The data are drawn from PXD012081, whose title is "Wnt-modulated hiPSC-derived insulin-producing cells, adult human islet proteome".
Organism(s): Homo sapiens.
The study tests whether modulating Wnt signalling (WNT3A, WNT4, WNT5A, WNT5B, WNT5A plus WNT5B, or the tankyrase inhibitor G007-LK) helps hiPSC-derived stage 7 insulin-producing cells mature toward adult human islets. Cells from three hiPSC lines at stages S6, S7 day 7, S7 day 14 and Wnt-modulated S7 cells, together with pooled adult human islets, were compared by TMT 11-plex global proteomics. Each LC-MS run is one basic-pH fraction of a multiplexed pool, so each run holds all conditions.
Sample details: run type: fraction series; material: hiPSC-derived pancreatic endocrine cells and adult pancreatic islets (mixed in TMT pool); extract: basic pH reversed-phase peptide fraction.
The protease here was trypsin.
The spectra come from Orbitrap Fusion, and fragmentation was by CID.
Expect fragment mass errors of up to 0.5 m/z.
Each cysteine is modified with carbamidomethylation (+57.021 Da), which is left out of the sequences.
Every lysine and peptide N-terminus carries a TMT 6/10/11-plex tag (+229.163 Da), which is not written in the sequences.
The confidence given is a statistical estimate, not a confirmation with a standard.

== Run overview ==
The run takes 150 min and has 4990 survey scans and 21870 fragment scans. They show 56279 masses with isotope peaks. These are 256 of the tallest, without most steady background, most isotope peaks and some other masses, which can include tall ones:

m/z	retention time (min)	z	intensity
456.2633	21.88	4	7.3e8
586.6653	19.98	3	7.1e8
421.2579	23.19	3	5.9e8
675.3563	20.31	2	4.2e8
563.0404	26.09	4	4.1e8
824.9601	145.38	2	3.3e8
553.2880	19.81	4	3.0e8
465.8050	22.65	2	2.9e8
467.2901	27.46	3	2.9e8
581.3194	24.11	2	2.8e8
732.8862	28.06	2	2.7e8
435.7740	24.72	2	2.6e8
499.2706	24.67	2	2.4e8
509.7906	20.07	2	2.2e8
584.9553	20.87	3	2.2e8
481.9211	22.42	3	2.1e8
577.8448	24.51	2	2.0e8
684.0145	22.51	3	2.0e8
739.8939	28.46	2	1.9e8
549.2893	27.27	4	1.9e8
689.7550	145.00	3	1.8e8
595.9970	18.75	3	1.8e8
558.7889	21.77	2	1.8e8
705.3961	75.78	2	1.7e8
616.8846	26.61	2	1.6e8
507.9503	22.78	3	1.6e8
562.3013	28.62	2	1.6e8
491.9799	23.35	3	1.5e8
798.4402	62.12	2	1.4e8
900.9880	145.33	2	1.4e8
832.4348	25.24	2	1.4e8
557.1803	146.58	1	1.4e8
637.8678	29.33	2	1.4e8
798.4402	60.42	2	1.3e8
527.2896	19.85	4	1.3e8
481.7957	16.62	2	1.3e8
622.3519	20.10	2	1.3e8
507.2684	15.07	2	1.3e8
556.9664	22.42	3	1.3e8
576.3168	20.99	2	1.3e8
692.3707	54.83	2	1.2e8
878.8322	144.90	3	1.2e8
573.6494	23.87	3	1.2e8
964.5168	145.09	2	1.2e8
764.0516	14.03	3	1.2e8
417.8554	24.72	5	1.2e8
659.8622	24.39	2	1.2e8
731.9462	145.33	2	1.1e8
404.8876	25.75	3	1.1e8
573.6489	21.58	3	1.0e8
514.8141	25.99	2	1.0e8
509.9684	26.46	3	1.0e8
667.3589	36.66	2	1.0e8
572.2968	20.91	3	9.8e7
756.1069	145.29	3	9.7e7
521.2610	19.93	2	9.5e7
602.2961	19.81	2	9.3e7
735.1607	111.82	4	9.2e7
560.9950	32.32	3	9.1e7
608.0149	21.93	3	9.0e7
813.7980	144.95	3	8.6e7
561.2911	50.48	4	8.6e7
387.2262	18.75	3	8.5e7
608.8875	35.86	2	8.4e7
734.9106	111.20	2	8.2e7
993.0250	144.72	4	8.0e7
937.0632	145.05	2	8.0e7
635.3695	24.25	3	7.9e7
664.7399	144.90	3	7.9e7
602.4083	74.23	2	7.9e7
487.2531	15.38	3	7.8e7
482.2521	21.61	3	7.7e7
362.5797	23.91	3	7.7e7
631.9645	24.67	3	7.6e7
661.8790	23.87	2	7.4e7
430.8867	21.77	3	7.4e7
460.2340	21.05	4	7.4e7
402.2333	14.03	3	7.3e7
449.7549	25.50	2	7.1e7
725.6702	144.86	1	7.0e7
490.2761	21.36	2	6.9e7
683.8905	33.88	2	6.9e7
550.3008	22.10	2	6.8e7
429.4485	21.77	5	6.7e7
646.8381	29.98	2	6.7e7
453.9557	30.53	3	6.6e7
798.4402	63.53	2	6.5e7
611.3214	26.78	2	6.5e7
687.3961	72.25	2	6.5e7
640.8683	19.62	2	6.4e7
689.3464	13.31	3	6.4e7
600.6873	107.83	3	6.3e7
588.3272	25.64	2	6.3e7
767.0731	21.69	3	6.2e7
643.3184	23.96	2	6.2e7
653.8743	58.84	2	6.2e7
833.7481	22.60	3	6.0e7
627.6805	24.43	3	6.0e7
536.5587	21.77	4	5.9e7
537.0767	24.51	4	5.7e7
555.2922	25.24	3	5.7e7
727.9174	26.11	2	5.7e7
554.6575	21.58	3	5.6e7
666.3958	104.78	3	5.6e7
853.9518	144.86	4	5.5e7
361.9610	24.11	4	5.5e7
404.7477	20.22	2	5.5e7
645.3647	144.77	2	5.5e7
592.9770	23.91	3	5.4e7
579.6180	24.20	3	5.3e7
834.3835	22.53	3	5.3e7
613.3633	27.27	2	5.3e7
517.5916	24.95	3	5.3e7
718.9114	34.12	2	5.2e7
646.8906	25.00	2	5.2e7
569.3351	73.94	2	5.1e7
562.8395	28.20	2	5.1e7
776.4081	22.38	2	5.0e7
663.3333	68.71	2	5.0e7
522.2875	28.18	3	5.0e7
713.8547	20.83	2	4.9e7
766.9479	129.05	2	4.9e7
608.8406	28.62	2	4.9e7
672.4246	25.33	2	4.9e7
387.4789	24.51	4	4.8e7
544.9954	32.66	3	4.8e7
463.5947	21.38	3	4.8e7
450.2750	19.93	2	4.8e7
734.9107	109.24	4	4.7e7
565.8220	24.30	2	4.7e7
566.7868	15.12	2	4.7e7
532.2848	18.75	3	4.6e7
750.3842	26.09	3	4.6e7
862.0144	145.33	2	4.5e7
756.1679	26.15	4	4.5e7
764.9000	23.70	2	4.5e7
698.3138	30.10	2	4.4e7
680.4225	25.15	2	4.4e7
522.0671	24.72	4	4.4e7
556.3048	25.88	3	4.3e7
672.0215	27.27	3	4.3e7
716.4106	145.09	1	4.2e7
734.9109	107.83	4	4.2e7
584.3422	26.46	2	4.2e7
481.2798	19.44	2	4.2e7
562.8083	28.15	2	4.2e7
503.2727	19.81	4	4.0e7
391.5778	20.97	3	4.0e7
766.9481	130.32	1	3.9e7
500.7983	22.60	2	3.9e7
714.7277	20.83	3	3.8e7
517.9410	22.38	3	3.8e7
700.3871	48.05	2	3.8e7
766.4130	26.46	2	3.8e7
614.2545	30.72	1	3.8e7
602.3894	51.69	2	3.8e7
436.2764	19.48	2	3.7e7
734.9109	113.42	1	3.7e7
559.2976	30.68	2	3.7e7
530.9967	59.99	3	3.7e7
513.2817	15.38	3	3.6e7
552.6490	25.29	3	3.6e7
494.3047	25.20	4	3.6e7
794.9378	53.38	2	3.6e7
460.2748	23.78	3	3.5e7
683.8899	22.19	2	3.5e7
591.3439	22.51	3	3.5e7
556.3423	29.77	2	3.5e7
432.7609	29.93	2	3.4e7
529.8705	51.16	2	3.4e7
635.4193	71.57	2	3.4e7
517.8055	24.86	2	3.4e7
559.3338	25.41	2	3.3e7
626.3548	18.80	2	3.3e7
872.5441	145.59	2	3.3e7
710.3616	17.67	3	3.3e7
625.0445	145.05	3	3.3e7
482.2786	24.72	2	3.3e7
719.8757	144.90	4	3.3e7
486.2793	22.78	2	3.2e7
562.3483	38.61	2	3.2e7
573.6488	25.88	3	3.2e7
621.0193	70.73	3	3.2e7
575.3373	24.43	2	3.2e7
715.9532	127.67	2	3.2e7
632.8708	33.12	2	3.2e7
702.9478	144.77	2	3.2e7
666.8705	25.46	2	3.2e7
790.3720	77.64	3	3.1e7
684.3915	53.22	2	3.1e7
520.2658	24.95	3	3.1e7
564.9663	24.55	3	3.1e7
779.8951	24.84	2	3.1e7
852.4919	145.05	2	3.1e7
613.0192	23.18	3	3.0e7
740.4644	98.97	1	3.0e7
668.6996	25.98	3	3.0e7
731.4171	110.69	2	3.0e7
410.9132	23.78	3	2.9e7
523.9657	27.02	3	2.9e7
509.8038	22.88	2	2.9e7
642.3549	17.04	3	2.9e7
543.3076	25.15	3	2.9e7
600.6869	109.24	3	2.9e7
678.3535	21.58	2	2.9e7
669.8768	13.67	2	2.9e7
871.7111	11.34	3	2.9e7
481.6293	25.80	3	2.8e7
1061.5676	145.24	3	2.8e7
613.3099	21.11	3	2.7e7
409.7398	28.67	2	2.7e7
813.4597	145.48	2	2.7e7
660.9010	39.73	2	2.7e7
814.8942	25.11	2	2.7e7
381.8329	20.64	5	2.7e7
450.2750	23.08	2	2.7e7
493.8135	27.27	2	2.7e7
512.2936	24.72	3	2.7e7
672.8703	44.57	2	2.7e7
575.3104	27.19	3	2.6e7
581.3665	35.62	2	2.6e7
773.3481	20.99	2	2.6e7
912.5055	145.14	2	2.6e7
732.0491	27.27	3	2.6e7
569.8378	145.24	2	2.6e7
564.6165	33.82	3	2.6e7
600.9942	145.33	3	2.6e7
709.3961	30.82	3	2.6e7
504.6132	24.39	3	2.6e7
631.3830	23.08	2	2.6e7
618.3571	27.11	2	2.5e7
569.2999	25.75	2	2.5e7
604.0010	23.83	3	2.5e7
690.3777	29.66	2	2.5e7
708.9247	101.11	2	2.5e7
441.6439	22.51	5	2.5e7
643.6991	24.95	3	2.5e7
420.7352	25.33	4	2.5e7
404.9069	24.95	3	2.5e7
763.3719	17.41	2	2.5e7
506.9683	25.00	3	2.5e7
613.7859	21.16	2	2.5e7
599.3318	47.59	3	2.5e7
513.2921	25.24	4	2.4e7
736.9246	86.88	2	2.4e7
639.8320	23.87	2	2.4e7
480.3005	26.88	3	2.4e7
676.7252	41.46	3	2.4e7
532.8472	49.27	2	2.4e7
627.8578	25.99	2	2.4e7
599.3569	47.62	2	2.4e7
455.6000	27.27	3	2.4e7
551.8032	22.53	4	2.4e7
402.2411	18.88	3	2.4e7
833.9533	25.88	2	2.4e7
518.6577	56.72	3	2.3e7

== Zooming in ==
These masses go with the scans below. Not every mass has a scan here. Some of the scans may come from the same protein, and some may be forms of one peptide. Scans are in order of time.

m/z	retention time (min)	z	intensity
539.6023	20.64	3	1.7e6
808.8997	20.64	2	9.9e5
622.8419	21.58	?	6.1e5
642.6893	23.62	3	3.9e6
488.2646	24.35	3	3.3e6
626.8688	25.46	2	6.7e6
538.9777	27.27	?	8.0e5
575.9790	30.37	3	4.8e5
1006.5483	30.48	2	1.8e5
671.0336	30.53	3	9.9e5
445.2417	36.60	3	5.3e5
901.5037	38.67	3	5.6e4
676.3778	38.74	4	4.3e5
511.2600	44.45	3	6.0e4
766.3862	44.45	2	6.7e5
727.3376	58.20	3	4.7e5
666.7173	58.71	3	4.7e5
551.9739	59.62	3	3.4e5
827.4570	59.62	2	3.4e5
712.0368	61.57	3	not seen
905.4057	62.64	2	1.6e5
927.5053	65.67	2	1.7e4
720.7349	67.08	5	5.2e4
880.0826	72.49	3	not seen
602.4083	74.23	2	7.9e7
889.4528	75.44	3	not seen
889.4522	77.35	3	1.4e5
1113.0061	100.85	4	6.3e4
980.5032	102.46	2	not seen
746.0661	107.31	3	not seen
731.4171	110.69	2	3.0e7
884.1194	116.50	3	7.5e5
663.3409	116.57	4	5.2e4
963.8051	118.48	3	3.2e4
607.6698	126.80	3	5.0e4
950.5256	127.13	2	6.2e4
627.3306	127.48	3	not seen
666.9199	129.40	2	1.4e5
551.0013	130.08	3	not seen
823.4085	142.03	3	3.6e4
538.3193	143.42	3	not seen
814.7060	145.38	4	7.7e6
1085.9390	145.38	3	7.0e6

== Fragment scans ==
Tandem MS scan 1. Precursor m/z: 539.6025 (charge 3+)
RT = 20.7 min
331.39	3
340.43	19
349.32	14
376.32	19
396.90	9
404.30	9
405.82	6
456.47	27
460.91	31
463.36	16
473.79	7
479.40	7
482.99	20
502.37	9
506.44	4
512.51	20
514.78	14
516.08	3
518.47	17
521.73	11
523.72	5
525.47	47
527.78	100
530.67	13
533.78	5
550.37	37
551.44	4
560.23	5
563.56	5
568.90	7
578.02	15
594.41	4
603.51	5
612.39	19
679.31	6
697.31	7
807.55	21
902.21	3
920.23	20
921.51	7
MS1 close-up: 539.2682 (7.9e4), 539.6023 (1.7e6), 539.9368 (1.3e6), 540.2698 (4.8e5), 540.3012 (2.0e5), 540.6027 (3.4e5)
Fragment annotation:
y1 +K: 376.32
y2 +S: 463.36
y3 +S: 550.37
y4 +M[+15.9949]: 697.31
y4²⁺: 349.32
y5²⁺ +L: 405.82
y7²⁺ +ED: 527.78
b5: 807.55
b5²⁺: 404.30
b6²⁺ +L: 460.91
b8²⁺ +M[+15.9949]S: 578.02
y4-H2O: 679.31
y5-H2O²⁺: 396.90
b7-H2O²⁺: 525.47
b8-H2O²⁺: 568.90
b9-H2O²⁺: 612.39
prec-H2O³⁺: 533.78
y3 iso1: 551.44
Top hit: ADM[+15.9949]EDLM[+15.9949]SSK (confident, 99%)

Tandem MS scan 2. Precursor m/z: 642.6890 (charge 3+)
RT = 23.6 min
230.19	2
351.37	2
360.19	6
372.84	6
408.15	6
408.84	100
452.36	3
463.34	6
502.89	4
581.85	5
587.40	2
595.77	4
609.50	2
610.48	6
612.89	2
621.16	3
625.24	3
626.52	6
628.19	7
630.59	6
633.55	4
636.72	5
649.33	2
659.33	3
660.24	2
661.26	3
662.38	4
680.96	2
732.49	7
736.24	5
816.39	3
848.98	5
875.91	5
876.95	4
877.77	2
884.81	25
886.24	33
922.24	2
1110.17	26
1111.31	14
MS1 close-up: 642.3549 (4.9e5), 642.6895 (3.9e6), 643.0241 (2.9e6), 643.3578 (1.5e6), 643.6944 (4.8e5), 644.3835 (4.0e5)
Fragment annotation:
y2 +SK: 463.34
y4 +GE: 649.33
y5 +S: 736.24
y6 +W: 922.24
y8 +ST: 1110.17
b4: 816.39
b4²⁺: 408.84
b6²⁺ +ST: 502.89
b7²⁺ +W: 595.77
b10²⁺ +SGE: 732.49
b5-NH3: 886.24
prec-H2O³⁺: 636.72
y8 iso1: 1111.31
Top hit: GGKN[+0.9840]STWSGESK (confident, 98%)

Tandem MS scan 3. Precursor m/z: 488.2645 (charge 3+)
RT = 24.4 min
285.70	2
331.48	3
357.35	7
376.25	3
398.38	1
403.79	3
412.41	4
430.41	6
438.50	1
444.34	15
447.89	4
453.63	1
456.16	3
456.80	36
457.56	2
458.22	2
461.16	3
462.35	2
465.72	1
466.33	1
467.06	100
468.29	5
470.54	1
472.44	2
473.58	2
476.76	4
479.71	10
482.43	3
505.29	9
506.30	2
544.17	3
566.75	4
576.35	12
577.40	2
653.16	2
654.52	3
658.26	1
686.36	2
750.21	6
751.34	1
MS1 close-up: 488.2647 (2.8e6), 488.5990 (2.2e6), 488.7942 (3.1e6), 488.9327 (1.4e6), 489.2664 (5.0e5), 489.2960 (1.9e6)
Fragment annotation:
y1 +K: 376.25
y2 +E: 505.29
y3 +A: 576.35
y4²⁺ +H: 357.35
b4: 750.21
b5²⁺ +H: 444.34
b6²⁺ +A: 479.71
b7²⁺ +E: 544.17
y2 iso1: 506.30
y3 iso1: 577.40
b4 iso1: 751.34
Top hit: MELM[+15.9949]HAEK (possible, 55%) / M[+15.9949]ELMHAEK (possible, 45%)

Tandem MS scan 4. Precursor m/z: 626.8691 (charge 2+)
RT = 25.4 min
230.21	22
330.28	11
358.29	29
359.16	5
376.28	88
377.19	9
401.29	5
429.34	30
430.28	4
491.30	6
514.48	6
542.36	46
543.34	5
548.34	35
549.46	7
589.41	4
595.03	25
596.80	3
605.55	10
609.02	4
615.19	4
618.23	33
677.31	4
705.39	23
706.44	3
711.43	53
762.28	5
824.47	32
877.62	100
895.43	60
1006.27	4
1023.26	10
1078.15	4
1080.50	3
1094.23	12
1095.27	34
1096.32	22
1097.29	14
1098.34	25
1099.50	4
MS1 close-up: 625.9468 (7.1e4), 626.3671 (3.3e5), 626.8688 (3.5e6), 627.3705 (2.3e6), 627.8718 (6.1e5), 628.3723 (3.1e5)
Fragment annotation:
y1 +K: 376.28
y2 +D: 491.30
y3 +G: 548.34
y4 +Y: 711.43
y5 +L: 824.47
y6 +A: 895.43
b1 +Q: 358.29
b2 +A: 429.34
b3 +L: 542.36
b4 +Y: 705.39
b6 +GD: 877.62
a1: 330.28
a2: 401.29
a3: 514.48
prec-H2O²⁺: 618.23
b1 iso1: 359.16
y1 iso1: 377.19
b2 iso1: 430.28
b3 iso1: 543.34
y3 iso1: 549.46
b4 iso1: 706.44
Top hit: QALYGDK (confident, 99%)

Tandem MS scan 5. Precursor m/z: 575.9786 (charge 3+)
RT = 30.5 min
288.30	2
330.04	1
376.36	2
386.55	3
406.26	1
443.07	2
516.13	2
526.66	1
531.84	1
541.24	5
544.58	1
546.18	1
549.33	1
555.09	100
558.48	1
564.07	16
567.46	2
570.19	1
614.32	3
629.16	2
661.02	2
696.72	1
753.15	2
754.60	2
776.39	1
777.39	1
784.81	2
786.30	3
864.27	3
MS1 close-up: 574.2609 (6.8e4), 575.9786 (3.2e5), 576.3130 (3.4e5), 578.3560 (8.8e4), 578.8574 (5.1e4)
Fragment annotation:
b3²⁺ +KAL: 386.55
Top hit: KALLM[+15.9949]CEACR (probable, 90%)

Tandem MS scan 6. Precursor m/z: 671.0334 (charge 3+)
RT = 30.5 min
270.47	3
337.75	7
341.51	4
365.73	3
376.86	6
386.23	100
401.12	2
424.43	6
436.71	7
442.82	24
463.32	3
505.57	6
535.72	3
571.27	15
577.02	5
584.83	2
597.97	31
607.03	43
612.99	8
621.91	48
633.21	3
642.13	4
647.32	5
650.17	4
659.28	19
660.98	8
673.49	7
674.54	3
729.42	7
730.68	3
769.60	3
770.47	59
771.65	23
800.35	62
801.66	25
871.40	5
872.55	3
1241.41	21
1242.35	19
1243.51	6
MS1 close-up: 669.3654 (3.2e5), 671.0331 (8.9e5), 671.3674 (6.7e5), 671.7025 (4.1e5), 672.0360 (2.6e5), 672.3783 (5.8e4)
Fragment annotation:
y4: 673.49
y5 +P: 770.47
y5²⁺: 386.23
y6 +T: 871.40
y11²⁺: 642.13
b5: 729.42
b6 +A: 800.35
b10²⁺: 571.27
b11 +T: 1241.41
b12-H2O²⁺: 660.98
y4 iso1: 674.54
y5 iso1: 771.65
y6 iso1: 872.55
b11 iso1: 1242.35
Top hit: QSNVAAPGDATPPAEK (probable, 90%)

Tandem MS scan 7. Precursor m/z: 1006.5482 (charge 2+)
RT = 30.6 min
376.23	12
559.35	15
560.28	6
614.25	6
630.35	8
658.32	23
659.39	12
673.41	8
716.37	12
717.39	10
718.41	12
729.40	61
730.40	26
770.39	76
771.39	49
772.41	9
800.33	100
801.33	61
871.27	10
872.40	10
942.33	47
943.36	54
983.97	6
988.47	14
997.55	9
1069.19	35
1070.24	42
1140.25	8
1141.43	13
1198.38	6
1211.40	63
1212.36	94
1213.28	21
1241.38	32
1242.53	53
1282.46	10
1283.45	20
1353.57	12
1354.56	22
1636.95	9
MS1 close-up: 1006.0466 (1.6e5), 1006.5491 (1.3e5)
Fragment annotation:
y1 +K: 376.23
y4 +PAE: 673.41
y5 +P: 770.39
y6 +T: 871.27
y7 +A: 942.33
y10 +PGD: 1211.40
y11 +A: 1282.46
y12 +A: 1353.57
b3 +QSN: 559.35
b4 +V: 658.32
b5 +A: 729.40
b6 +A: 800.33
b10: 1140.25
b11 +T: 1241.38
a4: 630.35
b3 iso1: 560.28
b4 iso1: 659.39
b5 iso1: 730.40
y5 iso1: 771.39
b6 iso1: 801.33
Top hit: QSNVAAPGDATPPAEK via the M+1 peak (confident, 98%)

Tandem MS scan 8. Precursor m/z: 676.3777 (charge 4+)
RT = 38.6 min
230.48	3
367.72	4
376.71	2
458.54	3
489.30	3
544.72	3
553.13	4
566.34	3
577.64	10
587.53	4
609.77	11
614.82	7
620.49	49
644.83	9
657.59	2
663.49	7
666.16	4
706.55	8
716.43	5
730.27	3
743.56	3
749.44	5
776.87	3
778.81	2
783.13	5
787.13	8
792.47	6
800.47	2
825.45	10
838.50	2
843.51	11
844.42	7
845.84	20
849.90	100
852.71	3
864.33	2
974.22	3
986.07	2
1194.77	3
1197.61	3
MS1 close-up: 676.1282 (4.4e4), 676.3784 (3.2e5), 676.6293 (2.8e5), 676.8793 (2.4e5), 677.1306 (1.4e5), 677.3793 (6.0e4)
Fragment annotation:
y5²⁺: 553.13
y6²⁺ +L: 609.77
y7²⁺ +I: 666.16
y8²⁺ +Q: 730.27
y9²⁺ +N: 787.13
y11³⁺ +ER: 620.49
b2 +VE: 458.54
b3 +E: 587.53
b4 +E: 716.43
b12²⁺: 864.33
y3-NH3 or b5: 845.84
Top hit: VEEEEERNQILQNEKK (confident, 99%)

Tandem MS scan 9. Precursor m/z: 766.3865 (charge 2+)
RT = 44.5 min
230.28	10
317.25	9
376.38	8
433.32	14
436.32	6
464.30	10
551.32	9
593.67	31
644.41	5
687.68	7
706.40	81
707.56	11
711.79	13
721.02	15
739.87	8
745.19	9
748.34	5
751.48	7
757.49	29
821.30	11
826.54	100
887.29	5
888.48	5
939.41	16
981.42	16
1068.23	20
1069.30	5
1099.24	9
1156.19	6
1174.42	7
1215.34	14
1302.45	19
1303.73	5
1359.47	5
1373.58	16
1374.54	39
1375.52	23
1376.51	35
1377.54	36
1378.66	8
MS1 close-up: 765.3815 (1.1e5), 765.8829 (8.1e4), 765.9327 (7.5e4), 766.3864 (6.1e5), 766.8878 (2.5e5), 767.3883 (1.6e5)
Fragment annotation:
y1 +K: 376.38
y2 +G: 433.32
y3 +C: 593.67
y4 +I: 706.40
y5 +D: 821.30
y6 +C: 981.42
y7 +S: 1068.23
y8 +F: 1215.34
b1 +S: 317.25
b2 +F: 464.30
b3 +S: 551.32
b5 +CD: 826.54
b6 +I: 939.41
b7 +C: 1099.24
a2: 436.32
prec-H2O²⁺: 757.49
y4 iso1: 707.56
y7 iso1: 1069.30
Top hit: SFSCDICGK (confident, 99%)

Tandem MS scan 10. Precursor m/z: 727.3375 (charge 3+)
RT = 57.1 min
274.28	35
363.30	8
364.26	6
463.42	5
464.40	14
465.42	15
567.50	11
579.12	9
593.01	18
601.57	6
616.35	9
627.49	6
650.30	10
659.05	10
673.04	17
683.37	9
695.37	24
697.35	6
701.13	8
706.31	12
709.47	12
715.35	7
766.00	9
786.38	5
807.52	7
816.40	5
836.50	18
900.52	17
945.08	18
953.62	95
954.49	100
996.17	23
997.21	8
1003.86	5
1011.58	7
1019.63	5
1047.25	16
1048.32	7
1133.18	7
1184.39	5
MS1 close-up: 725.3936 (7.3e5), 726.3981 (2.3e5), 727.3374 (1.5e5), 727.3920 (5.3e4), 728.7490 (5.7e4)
Fragment annotation:
y2 +VR: 274.28
y5 +TCD: 650.30
y6 +W: 836.50
y8²⁺ +HC: 567.50
b4: 616.35
b6 +LG: 786.38
b8 +GG: 900.52
b10 +FH: 1184.39
b10²⁺: 593.01
b11²⁺ +C: 673.04
b12²⁺ +W: 766.00
b13²⁺ +T: 816.40
b15²⁺ +CD: 953.62
b16²⁺ +V: 1003.86
b13-H2O²⁺: 807.52
b15-H2O²⁺: 945.08
Top hit: NANSLGGGFHCWTCDVR (confident, 99%)

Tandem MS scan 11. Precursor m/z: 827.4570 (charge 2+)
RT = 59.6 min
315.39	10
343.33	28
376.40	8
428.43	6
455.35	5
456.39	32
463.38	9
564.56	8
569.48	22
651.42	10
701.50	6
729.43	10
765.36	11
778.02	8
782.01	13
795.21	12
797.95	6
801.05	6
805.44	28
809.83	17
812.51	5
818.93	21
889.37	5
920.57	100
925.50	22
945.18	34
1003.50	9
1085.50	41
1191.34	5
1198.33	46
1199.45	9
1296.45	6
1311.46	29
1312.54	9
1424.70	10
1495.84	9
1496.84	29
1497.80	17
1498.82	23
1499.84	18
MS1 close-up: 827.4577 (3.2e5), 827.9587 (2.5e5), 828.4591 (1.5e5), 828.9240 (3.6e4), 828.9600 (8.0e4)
Fragment annotation:
y1 +K: 376.40
y2 +S: 463.38
y3 +T: 564.56
y4 +S: 651.42
y5 +N: 765.36
y6 +C: 925.50
y7 +C: 1085.50
b1 +L: 343.33
b2 +I: 456.39
b3 +L: 569.48
b4 +C: 729.43
b5 +C: 889.37
b6 +N: 1003.50
a1: 315.39
a2: 428.43
a4: 701.50
Top hit: LILCCNSTSK (confident, 99%)

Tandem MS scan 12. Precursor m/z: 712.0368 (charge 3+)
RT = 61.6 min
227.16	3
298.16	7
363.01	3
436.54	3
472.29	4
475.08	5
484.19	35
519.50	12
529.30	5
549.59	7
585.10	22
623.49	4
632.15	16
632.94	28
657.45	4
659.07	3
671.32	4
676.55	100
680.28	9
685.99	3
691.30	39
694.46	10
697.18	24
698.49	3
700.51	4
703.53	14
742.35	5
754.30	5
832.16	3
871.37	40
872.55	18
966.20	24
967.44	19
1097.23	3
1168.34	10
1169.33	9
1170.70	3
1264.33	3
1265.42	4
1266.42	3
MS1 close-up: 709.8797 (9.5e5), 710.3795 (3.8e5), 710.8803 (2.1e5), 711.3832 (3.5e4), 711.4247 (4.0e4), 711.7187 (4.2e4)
Fragment annotation:
y5: 529.30
y8 +GPA: 754.30
y10 +PD: 966.20
y10²⁺: 484.19
y11²⁺ +A: 519.50
y13²⁺ +PE: 632.15
b4: 671.32
b5 +A: 742.35
b6 +E: 871.37
b9²⁺ +PEA: 585.10
b11²⁺ +PD: 691.30
y7-NH3: 680.28
y7 or y14²⁺: 697.18
b6 iso1: 872.55
Top hit: IQVTAEPEAPDGPAGPEAR (confident, 99%)

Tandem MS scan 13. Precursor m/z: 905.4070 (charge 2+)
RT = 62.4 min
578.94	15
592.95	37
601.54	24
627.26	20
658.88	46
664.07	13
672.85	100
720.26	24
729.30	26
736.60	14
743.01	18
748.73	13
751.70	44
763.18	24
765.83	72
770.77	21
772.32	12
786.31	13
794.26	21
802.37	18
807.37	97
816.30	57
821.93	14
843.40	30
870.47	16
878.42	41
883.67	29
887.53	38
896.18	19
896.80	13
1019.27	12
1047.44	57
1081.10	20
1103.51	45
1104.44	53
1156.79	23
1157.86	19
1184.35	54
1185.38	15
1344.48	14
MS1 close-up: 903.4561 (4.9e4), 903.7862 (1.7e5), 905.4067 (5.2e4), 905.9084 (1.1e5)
Against scan 10, the neutral mass is about 370.19 Da lighter. Recurring here: scan 10's b6, b10²⁺, b11²⁺, b12²⁺ and b13²⁺.
Fragment annotation:
y5: 763.18
b5: 729.30
b6 +G: 786.31
b7 +G: 843.40
b9 +GF: 1047.44
b10²⁺ +H: 592.95
b11 +C: 1344.48
b11²⁺: 672.85
b12²⁺ +W: 765.83
b13²⁺ +T: 816.30
prec-H2O²⁺: 896.18
Top hit: NANSLGGGFHCWTC (confident, 98%)

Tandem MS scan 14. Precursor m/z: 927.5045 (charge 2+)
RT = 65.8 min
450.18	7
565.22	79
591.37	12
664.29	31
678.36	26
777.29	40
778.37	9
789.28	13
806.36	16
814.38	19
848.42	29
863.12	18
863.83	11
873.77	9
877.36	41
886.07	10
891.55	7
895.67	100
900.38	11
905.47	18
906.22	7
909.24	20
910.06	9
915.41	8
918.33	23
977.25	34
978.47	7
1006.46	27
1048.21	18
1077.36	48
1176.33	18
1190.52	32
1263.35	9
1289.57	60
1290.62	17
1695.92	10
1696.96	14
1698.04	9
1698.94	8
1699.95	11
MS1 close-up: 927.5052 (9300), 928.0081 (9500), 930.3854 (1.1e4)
Fragment annotation:
y4: 591.37
y5 +S: 678.36
y6 +Q: 806.36
y7 +A: 877.36
y8 +Q[+0.9840]: 1006.46
y9 +A: 1077.36
y10 +I: 1190.52
y11 +V: 1289.57
b2 +GY: 450.18
b3 +D: 565.22
b4 +V: 664.29
b5 +I: 777.29
b6 +A: 848.42
b7 +Q[+0.9840]: 977.25
b8 +A: 1048.21
b9 +Q: 1176.33
b10 +S: 1263.35
y6-NH3: 789.28
prec-H2O²⁺: 918.33
b5 iso1: 778.37
y11 iso1: 1290.62
Top hit: GYDVIAQ[+0.9840]AQSGTGK (confident, 99%)

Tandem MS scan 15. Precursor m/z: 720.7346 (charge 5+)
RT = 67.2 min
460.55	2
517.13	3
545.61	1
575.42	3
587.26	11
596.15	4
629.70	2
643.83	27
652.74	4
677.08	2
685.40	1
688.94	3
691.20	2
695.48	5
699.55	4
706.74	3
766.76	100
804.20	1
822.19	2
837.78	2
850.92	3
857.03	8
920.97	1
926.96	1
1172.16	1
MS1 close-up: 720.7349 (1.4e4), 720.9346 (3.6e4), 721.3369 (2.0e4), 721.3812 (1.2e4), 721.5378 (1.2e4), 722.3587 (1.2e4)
Fragment annotation: no ion series assigned
Top hit: none found

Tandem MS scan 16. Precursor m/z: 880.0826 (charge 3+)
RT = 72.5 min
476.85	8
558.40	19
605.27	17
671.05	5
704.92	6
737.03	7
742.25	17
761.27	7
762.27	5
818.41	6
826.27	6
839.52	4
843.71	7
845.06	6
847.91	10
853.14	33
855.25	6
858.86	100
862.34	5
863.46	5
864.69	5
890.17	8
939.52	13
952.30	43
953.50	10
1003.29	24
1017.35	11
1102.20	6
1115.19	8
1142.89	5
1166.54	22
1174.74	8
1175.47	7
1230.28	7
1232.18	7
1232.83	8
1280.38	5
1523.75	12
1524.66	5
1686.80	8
Fragment annotation:
y5: 605.27
y6 +H: 742.25
y7 +I: 855.25
y8 +P: 952.30
y8²⁺: 476.85
y9²⁺ +Y: 558.40
y12²⁺ +NQD: 737.03
y13²⁺ +Y: 818.41
y15²⁺ +EL: 939.52
b5: 761.27
b6 +E: 890.17
b7 +L: 1003.29
b8 +Y: 1166.54
b9 +N: 1280.38
b10²⁺ +Q: 704.92
b11 +D: 1523.75
b12 +Y: 1686.80
b12²⁺: 843.71
b15²⁺ +PIH: 1017.35
b18²⁺ +SVE: 1174.74
b19²⁺ +D: 1232.83
a6: 862.34
b11 iso1: 1524.66
Top hit: PTM[+15.9949]ADELYNQDYPIHSVEDR (probable, 85%) / P[+15.9949]TMADELYNQDYPIHSVEDR (unlikely, 15%)

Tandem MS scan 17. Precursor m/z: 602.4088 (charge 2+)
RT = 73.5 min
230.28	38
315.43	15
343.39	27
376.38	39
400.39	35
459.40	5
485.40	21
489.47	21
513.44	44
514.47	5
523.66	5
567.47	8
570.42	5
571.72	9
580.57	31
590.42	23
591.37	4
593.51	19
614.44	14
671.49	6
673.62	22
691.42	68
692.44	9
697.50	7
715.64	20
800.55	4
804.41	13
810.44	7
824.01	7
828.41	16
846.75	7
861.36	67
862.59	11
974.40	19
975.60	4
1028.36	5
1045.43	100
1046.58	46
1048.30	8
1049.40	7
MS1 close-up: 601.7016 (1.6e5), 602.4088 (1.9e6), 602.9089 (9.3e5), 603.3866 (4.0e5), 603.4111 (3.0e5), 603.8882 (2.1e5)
Fragment annotation:
y1 +K: 376.38
y2 +I: 489.47
y3 +T: 590.42
y4 +T: 691.42
y5 +I: 804.41
y6 +G: 861.36
b1 +L: 343.39
b2 +G: 400.39
b3 +I: 513.44
b4 +T: 614.44
b5 +T: 715.64
b6 +I: 828.41
y4-H2O: 673.62
b5-H2O: 697.50
b6-H2O: 810.44
a1: 315.43
a3: 485.40
a6: 800.55
prec-H2O²⁺: 593.51
b3 iso1: 514.47
y3 iso1: 591.37
y4 iso1: 692.44
Top hit: LGITTIK (confident, 99%)

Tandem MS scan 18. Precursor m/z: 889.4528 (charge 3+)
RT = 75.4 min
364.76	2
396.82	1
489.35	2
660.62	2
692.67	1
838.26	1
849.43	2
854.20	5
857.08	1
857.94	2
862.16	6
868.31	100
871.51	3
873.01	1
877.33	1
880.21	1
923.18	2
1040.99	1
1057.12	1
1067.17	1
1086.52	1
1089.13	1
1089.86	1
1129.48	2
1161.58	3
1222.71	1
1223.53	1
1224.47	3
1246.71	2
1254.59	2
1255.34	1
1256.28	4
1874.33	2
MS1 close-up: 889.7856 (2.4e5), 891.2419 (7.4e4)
Fragment annotation:
y19²⁺: 1161.58
b19²⁺: 1246.71
b15-H2O²⁺: 871.51
Top hit: DSGPPPSTVSEAEFEDIM[+15.9949]KR (probable, 90%)

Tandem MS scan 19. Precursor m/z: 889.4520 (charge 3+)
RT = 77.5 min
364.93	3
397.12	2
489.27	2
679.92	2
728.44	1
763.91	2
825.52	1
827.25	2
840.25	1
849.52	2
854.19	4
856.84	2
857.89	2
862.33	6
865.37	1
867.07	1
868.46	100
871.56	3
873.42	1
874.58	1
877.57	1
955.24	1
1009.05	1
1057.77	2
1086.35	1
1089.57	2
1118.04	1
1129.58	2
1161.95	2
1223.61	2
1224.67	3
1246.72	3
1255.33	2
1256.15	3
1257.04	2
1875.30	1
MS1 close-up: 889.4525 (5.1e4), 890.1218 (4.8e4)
Fragment annotation:
y17²⁺: 1089.57
y19²⁺ +SG: 1161.95
b3 +DSG: 489.27
b19²⁺: 1246.72
b7-H2O: 849.52
b15-H2O²⁺: 871.56
Top hit: DSGPPPSTVSEAEFEDIM[+15.9949]KR (probable, 90%)

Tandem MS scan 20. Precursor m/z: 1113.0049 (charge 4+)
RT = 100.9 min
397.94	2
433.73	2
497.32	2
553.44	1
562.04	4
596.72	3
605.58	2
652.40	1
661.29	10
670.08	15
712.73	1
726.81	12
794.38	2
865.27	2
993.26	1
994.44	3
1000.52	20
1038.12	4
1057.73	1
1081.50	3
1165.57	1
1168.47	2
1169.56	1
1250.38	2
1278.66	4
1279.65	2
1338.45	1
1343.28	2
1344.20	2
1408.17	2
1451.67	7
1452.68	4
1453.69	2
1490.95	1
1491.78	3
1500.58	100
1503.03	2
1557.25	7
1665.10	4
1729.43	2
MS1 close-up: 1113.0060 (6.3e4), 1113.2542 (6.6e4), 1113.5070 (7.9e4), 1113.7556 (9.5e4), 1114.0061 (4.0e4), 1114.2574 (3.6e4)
Fragment annotation:
y19²⁺: 1250.38
y20²⁺ +G: 1278.66
y21²⁺ +E: 1343.28
y24³⁺ +PSE: 1000.52
y25³⁺ +I: 1038.12
b6: 865.27
b8²⁺ +QE: 562.04
b9²⁺ +S: 605.58
b10²⁺ +E: 670.08
b11 +I: 1451.67
b11²⁺: 726.81
b27-H2O²⁺: 1665.10
b10-H2O²⁺ or b10-NH3²⁺: 661.29
b11 iso1: 1452.68
Top hit: LHEANAQESEIPSEEGYCDFNSRPNENSYCYQLLR (probable, 90%)

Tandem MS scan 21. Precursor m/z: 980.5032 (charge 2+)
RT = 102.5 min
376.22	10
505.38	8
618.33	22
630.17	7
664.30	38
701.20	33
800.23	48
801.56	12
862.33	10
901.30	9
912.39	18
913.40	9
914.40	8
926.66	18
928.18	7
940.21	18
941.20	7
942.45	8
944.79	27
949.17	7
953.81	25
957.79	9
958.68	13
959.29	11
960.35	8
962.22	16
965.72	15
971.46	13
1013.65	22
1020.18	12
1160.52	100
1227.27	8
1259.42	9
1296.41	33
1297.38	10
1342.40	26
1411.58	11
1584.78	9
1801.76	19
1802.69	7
Fragment annotation:
y1 +K: 376.22
y2 +E: 505.38
y3 +L: 618.33
y5 +ED: 862.33
y7 +SA: 1020.18
y9 +FE: 1296.41
y10 +D: 1411.58
b4: 664.30
b6 +FE: 940.21
b9 +SAE: 1227.27
b10 +D: 1342.40
b12 +LE: 1584.78
a6: 912.39
prec-H2O²⁺: 971.46
b6 iso1: 941.20
y9 iso1: 1297.38
Top hit: GYVDFESAEDLEK (confident, 99%)

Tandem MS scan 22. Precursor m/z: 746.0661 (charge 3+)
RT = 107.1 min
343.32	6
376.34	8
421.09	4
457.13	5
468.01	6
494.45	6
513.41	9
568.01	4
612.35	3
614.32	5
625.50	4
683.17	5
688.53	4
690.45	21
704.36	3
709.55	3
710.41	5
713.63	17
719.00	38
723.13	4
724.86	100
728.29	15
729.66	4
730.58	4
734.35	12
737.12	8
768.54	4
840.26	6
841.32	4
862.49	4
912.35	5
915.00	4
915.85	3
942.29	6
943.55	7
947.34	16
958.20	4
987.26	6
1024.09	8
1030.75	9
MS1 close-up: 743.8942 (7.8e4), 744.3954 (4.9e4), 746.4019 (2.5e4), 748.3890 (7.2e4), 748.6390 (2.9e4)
Fragment annotation:
y1 +K: 376.34
y3 +TH: 614.32
y4 +N: 728.29
y8²⁺: 625.50
y14²⁺: 947.34
b1 +L: 343.32
b4 +PTA: 612.35
b13²⁺: 862.49
y4-H2O: 710.41
y2 or a3: 513.41
Top hit: LPTAEVM[+15.9949]FCTLNTHK (confident, 99%)

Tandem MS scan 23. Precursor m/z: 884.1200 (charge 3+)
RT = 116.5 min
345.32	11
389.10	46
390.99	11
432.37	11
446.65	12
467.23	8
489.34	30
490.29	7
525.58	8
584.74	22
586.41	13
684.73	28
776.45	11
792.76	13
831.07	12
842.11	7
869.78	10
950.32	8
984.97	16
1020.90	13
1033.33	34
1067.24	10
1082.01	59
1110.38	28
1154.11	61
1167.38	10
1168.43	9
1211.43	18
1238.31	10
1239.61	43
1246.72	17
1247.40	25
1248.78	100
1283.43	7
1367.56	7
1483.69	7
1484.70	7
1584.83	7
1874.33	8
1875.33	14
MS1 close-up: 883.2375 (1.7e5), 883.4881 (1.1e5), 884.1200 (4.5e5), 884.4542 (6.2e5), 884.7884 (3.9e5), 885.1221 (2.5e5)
Fragment annotation:
y4: 776.45
y4²⁺: 389.10
y5²⁺ +D: 446.65
y6 +E: 1020.90
y7²⁺ +F: 584.74
y9 +AE: 1367.56
y9²⁺: 684.73
y11²⁺ +SE: 792.76
y12²⁺ +V: 842.11
y15²⁺ +PST: 984.97
y16²⁺ +P: 1033.33
y17²⁺ +P: 1082.01
y18²⁺ +G: 1110.38
b1 +D: 345.32
b2 +S: 432.37
b3 +G: 489.34
b4 +P: 586.41
b6²⁺ +PP: 390.99
b11: 1283.43
b13 +AE: 1483.69
b3 iso1: 490.29
b13 iso1: 1484.70
Top hit: DSGPPPSTVSEAEFEDIMKR (confident, 99%)

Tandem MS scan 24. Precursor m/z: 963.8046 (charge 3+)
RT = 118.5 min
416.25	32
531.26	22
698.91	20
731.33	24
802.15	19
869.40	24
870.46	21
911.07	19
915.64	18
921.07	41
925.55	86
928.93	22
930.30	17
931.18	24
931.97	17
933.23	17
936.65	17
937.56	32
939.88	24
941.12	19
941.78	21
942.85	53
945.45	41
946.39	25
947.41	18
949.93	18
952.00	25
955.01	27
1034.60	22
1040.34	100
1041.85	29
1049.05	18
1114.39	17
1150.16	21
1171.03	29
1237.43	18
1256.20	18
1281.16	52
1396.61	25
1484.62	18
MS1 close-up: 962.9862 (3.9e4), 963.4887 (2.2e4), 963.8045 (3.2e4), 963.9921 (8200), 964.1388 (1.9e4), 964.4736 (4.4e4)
Fragment annotation:
y4: 416.25
y5 +D: 531.26
y7 +SL: 731.33
y8 +A: 802.15
y11 +TSC: 1150.16
y17²⁺: 925.55
b6: 869.40
b8 +GN: 1040.34
b11 +PQM: 1396.61
b11²⁺: 698.91
b15²⁺: 921.07
b21²⁺: 1237.43
b22²⁺ +S: 1281.16
b19-H2O²⁺: 1114.39
b20-H2O²⁺: 1171.03
Top hit: LELGNLGNPQMSQQTSCASLDSPGR (probable, 90%)

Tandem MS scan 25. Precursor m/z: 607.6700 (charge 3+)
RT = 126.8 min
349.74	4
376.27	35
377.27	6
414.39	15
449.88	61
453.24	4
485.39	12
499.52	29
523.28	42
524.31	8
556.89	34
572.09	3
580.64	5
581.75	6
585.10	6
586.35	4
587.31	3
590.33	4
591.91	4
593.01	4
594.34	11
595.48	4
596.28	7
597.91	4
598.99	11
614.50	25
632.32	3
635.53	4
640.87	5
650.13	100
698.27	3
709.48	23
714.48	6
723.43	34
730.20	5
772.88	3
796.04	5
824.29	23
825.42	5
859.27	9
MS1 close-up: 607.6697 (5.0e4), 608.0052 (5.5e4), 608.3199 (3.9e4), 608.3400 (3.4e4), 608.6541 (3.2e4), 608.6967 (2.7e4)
Fragment annotation:
y1 +K: 376.27
y2 +F: 523.28
y3 +A: 594.34
y4 +D: 709.48
y5 +D: 824.29
b4: 698.27
b5²⁺ +E: 414.39
b6²⁺ +A: 449.88
b7²⁺ +V: 499.52
b8²⁺ +D: 556.89
b9²⁺ +D: 614.50
b10²⁺ +A: 650.13
b11²⁺ +F: 723.43
y1 iso1: 377.27
y2 iso1: 524.31
y3 iso1: 595.48
y5 iso1: 825.42
Top hit: AHFLEAVDDAFK (confident, 99%)

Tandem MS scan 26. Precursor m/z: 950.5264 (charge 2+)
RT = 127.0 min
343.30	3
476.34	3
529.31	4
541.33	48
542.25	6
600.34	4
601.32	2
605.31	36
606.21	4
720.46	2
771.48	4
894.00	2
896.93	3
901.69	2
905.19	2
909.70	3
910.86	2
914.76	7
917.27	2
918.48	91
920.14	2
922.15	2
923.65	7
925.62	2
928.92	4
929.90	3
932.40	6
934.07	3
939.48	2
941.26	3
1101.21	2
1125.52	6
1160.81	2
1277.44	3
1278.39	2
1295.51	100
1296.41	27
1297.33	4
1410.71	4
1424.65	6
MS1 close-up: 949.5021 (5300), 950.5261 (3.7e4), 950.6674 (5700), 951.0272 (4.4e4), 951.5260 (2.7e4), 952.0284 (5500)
Fragment annotation:
y12: 1295.51
y13 +D: 1410.71
b1 +L: 343.30
b3 +M[+15.9949]D: 605.31
b3 iso1: 606.21
y12 iso1: 1296.41
Top hit: LM[+15.9949]DPPSNEAVLLSIR (confident, 99%)

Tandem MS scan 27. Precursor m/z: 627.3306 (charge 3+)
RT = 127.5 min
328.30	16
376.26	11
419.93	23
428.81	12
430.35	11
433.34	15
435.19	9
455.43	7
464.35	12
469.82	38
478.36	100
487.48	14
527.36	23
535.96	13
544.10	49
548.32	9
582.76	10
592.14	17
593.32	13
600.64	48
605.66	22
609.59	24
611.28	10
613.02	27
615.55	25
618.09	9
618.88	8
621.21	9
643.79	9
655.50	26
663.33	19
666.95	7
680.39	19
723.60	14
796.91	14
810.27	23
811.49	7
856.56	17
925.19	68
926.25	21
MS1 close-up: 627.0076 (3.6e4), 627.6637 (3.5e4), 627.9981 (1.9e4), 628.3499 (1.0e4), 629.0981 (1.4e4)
Fragment annotation:
y3 +M[+15.9949]LR: 435.19
y4 +L: 548.32
y5 +D: 663.33
y6 +F: 810.27
y7 +D: 925.19
b2 +IS: 430.35
b3 +P: 527.36
b4 +Q: 655.50
b6 +SN: 856.56
b7²⁺ +V: 478.36
b8²⁺ +D: 535.96
b9²⁺ +F: 609.59
b10²⁺ +D: 666.95
b11²⁺ +L: 723.60
b12²⁺ +M[+15.9949]: 796.91
b9-H2O²⁺: 600.64
y7 iso1: 926.25
Top hit: ISPQSNVDFDLM[+15.9949]LR (confident, 99%)

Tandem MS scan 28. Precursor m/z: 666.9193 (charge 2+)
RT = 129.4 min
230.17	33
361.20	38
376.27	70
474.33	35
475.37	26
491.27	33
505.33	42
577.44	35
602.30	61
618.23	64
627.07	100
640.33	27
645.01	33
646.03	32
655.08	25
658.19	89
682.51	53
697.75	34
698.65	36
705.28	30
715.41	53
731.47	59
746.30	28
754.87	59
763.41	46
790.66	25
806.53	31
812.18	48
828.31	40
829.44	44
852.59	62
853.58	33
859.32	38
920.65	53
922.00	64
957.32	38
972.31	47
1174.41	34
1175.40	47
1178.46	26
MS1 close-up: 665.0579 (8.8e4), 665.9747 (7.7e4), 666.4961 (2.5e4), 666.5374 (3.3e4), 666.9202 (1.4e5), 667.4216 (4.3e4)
Fragment annotation:
y1 +K: 376.27
y2 +E: 505.33
y3 +L: 618.23
y4 +L: 731.47
y5 +Q: 859.32
y6 +L: 972.31
b1 +M: 361.20
b2 +L: 474.33
b3 +Q: 602.30
b4 +L: 715.41
b5 +L: 828.31
prec-H2O²⁺: 658.19
Top hit: MLQLLEK (confident, 99%)

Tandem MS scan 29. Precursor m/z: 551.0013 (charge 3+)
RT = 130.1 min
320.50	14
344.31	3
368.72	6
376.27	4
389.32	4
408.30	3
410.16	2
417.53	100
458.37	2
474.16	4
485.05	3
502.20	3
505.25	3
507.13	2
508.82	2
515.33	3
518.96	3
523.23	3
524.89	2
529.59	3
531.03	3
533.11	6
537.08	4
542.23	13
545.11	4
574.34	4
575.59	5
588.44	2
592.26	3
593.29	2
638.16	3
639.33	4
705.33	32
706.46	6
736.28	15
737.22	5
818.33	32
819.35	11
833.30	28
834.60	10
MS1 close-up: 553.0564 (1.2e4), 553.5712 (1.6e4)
Fragment annotation:
y4: 502.20
y5 +H: 639.33
y5²⁺: 320.50
y6 +P: 736.28
y6²⁺: 368.72
y7 +P: 833.30
y7²⁺: 417.53
b2 +QF: 505.25
b3 +S: 592.26
b4 +I: 705.33
b5 +L: 818.33
b4 iso1: 706.46
y6 iso1: 737.22
b5 iso1: 819.35
Top hit: QFSILPPHILTR (confident, 99%)

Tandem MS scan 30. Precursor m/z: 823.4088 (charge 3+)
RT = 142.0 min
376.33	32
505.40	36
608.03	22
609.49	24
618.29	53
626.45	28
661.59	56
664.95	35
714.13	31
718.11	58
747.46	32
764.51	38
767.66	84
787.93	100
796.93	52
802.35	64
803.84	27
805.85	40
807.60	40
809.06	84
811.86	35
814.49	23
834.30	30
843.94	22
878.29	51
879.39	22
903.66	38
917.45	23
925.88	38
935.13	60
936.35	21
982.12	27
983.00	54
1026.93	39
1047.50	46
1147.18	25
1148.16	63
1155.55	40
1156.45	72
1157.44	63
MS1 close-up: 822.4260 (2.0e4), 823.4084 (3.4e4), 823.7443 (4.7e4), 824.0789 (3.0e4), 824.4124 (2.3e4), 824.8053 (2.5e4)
Fragment annotation:
y10²⁺: 609.49
y12²⁺ +FE: 747.46
y15²⁺ +NTP: 903.66
y17²⁺ +CS: 1026.93
b5: 878.29
b8²⁺ +PFE: 626.45
b5 iso1: 879.39
Top hit: WCSNTPFELIATEETERR (probable, 90%)

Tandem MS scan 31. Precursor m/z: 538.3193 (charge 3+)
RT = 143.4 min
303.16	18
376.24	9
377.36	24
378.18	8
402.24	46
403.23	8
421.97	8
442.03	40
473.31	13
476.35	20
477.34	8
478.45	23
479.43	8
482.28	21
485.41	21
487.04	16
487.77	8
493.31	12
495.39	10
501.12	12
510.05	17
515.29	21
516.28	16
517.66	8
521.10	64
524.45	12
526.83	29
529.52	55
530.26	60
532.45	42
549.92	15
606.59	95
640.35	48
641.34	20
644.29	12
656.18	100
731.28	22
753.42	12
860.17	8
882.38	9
Fragment annotation:
y2 +QR: 303.16
y3 +V: 402.24
y4 +L: 515.29
y5 +E: 644.29
y6 +S: 731.28
y8²⁺ +LE: 487.77
b4: 640.35
b5 +L: 753.42
b6 +E: 882.38
b6²⁺: 442.03
b7²⁺ +S: 485.41
b8²⁺ +E: 549.92
b9²⁺ +L: 606.59
b10²⁺ +V: 656.18
y7-H2O²⁺: 421.97
b7-H2O²⁺: 476.35
prec-H2O³⁺: 532.45
y3 iso1: 403.23
b4 iso1: 641.34
Top hit: LPTVLESELVQR (confident, 99%)

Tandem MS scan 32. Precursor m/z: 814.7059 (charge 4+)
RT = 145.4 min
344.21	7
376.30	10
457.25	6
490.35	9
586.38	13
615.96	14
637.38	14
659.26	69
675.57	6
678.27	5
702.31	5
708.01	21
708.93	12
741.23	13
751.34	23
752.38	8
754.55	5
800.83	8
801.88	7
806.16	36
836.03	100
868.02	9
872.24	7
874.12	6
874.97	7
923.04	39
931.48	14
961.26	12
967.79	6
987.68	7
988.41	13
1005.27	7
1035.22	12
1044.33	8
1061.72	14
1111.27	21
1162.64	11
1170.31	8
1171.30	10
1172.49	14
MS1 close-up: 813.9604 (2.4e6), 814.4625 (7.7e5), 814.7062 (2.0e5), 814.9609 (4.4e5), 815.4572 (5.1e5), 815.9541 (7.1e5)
Fragment annotation:
y1 +K: 376.30
y2 +N: 490.35
y3 +F: 637.38
y4 +N: 751.34
b7²⁺: 615.96
b11²⁺: 800.83
b12²⁺ +F: 874.97
b13²⁺ +N: 931.48
b14²⁺ +L: 988.41
b15²⁺ +F: 1061.72
b16²⁺ +V: 1111.27
y4 iso1: 752.38
Top hit: QKVEGTEPTTAFNLFVGNLNFNK (confident, 99%)

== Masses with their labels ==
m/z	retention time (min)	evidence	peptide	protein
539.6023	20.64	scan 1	ADM[+15.9949]EDLM[+15.9949]SSK	MYH10
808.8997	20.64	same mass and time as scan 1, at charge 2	ADM[+15.9949]EDLM[+15.9949]SSK	MYH10
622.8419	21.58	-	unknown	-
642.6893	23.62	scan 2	GGKN[+0.9840]STWSGESK	NCL
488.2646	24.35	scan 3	MELM[+15.9949]HAEK (site uncertain)	UTP6
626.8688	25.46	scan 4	QALYGDK	RPRD1A
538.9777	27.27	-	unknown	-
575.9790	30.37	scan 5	KALLM[+15.9949]CEACR	RFC3
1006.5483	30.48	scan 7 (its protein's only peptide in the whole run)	QSNVAAPGDATPPAEK via the M+1 peak	PPP1R10 (rests on one peptide)
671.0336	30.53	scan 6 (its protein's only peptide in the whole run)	QSNVAAPGDATPPAEK	PPP1R10 (rests on one peptide)
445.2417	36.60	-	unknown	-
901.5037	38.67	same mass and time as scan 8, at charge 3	VEEEEERNQILQNEKK	MYH10
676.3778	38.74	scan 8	VEEEEERNQILQNEKK	MYH10
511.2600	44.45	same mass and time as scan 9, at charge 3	SFSCDICGK	ZBTB10
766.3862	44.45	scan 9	SFSCDICGK	ZBTB10
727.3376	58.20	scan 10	NANSLGGGFHCWTCDVR	GATM
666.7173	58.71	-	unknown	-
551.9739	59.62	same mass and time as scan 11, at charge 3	LILCCNSTSK	RFC3
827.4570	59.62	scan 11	LILCCNSTSK	RFC3
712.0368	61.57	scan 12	IQVTAEPEAPDGPAGPEAR	SOWAHC
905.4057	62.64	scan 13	NANSLGGGFHCWTC	GATM
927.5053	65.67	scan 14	GYDVIAQ[+0.9840]AQSGTGK	EIF4A1 (or a close relative)
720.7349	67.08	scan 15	unknown	-
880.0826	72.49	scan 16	PTM[+15.9949]ADELYNQDYPIHSVEDR (site uncertain)	GATM
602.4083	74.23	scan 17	LGITTIK	GATM
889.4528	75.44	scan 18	DSGPPPSTVSEAEFEDIM[+15.9949]KR	CPSF7
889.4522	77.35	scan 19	DSGPPPSTVSEAEFEDIM[+15.9949]KR	CPSF7
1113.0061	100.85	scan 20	LHEANAQESEIPSEEGYCDFNSRPNENSYCYQLLR	ZBTB10
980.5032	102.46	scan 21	GYVDFESAEDLEK	NCL
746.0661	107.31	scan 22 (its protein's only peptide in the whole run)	LPTAEVM[+15.9949]FCTLNTHK	GIPC1 (rests on one peptide)
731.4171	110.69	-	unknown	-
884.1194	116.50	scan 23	DSGPPPSTVSEAEFEDIMKR	CPSF7
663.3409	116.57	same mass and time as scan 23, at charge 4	DSGPPPSTVSEAEFEDIMKR	CPSF7
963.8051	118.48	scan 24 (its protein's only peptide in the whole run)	LELGNLGNPQMSQQTSCASLDSPGR	ORC1 (rests on one peptide)
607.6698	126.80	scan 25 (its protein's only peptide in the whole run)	AHFLEAVDDAFK	MAGED4 (rests on one peptide)
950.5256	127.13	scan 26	LM[+15.9949]DPPSNEAVLLSIR	DHX36
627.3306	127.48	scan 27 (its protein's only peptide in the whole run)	ISPQSNVDFDLM[+15.9949]LR	METTL26 (rests on one peptide)
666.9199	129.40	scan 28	MLQLLEK	ECHDC1
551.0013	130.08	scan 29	QFSILPPHILTR	ASCC3
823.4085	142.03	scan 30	WCSNTPFELIATEETERR	MTURN
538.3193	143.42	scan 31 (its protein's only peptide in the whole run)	LPTVLESELVQR	ARHGEF18 (rests on one peptide)
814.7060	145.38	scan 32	QKVEGTEPTTAFNLFVGNLNFNK	NCL
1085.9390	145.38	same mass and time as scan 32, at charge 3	QKVEGTEPTTAFNLFVGNLNFNK	NCL

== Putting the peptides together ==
- Scans 1 and 8: 2 peptides of Myosin-10 (MYH10, P35580). These scans cover residues 931-946 and 1511-1520 of its 1976 residues.
- Scans 2, 21 and 32: 3 peptides of Nucleolin (NCL, P19338). These scans cover residues 296-318, 350-362 and 475-486 of its 710 residues.
- Scans 5 and 11: 2 peptides of Replication factor C subunit 3 (RFC3, P40938). These scans cover residues 161-170 and 225-234 of its 356 residues.
- Scans 9 and 20: 2 peptides of Zinc finger and BTB domain-containing protein 10 (ZBTB10, Q96DT7). These scans cover residues 318-352 and 749-757 of its 871 residues.
- Scans 10, 13, 16 and 17: 4 peptides of Glycine amidinotransferase, mitochondrial (GATM, P50440). These scans cover residues 216-235, 386-392 and 397-413 of its 423 residues.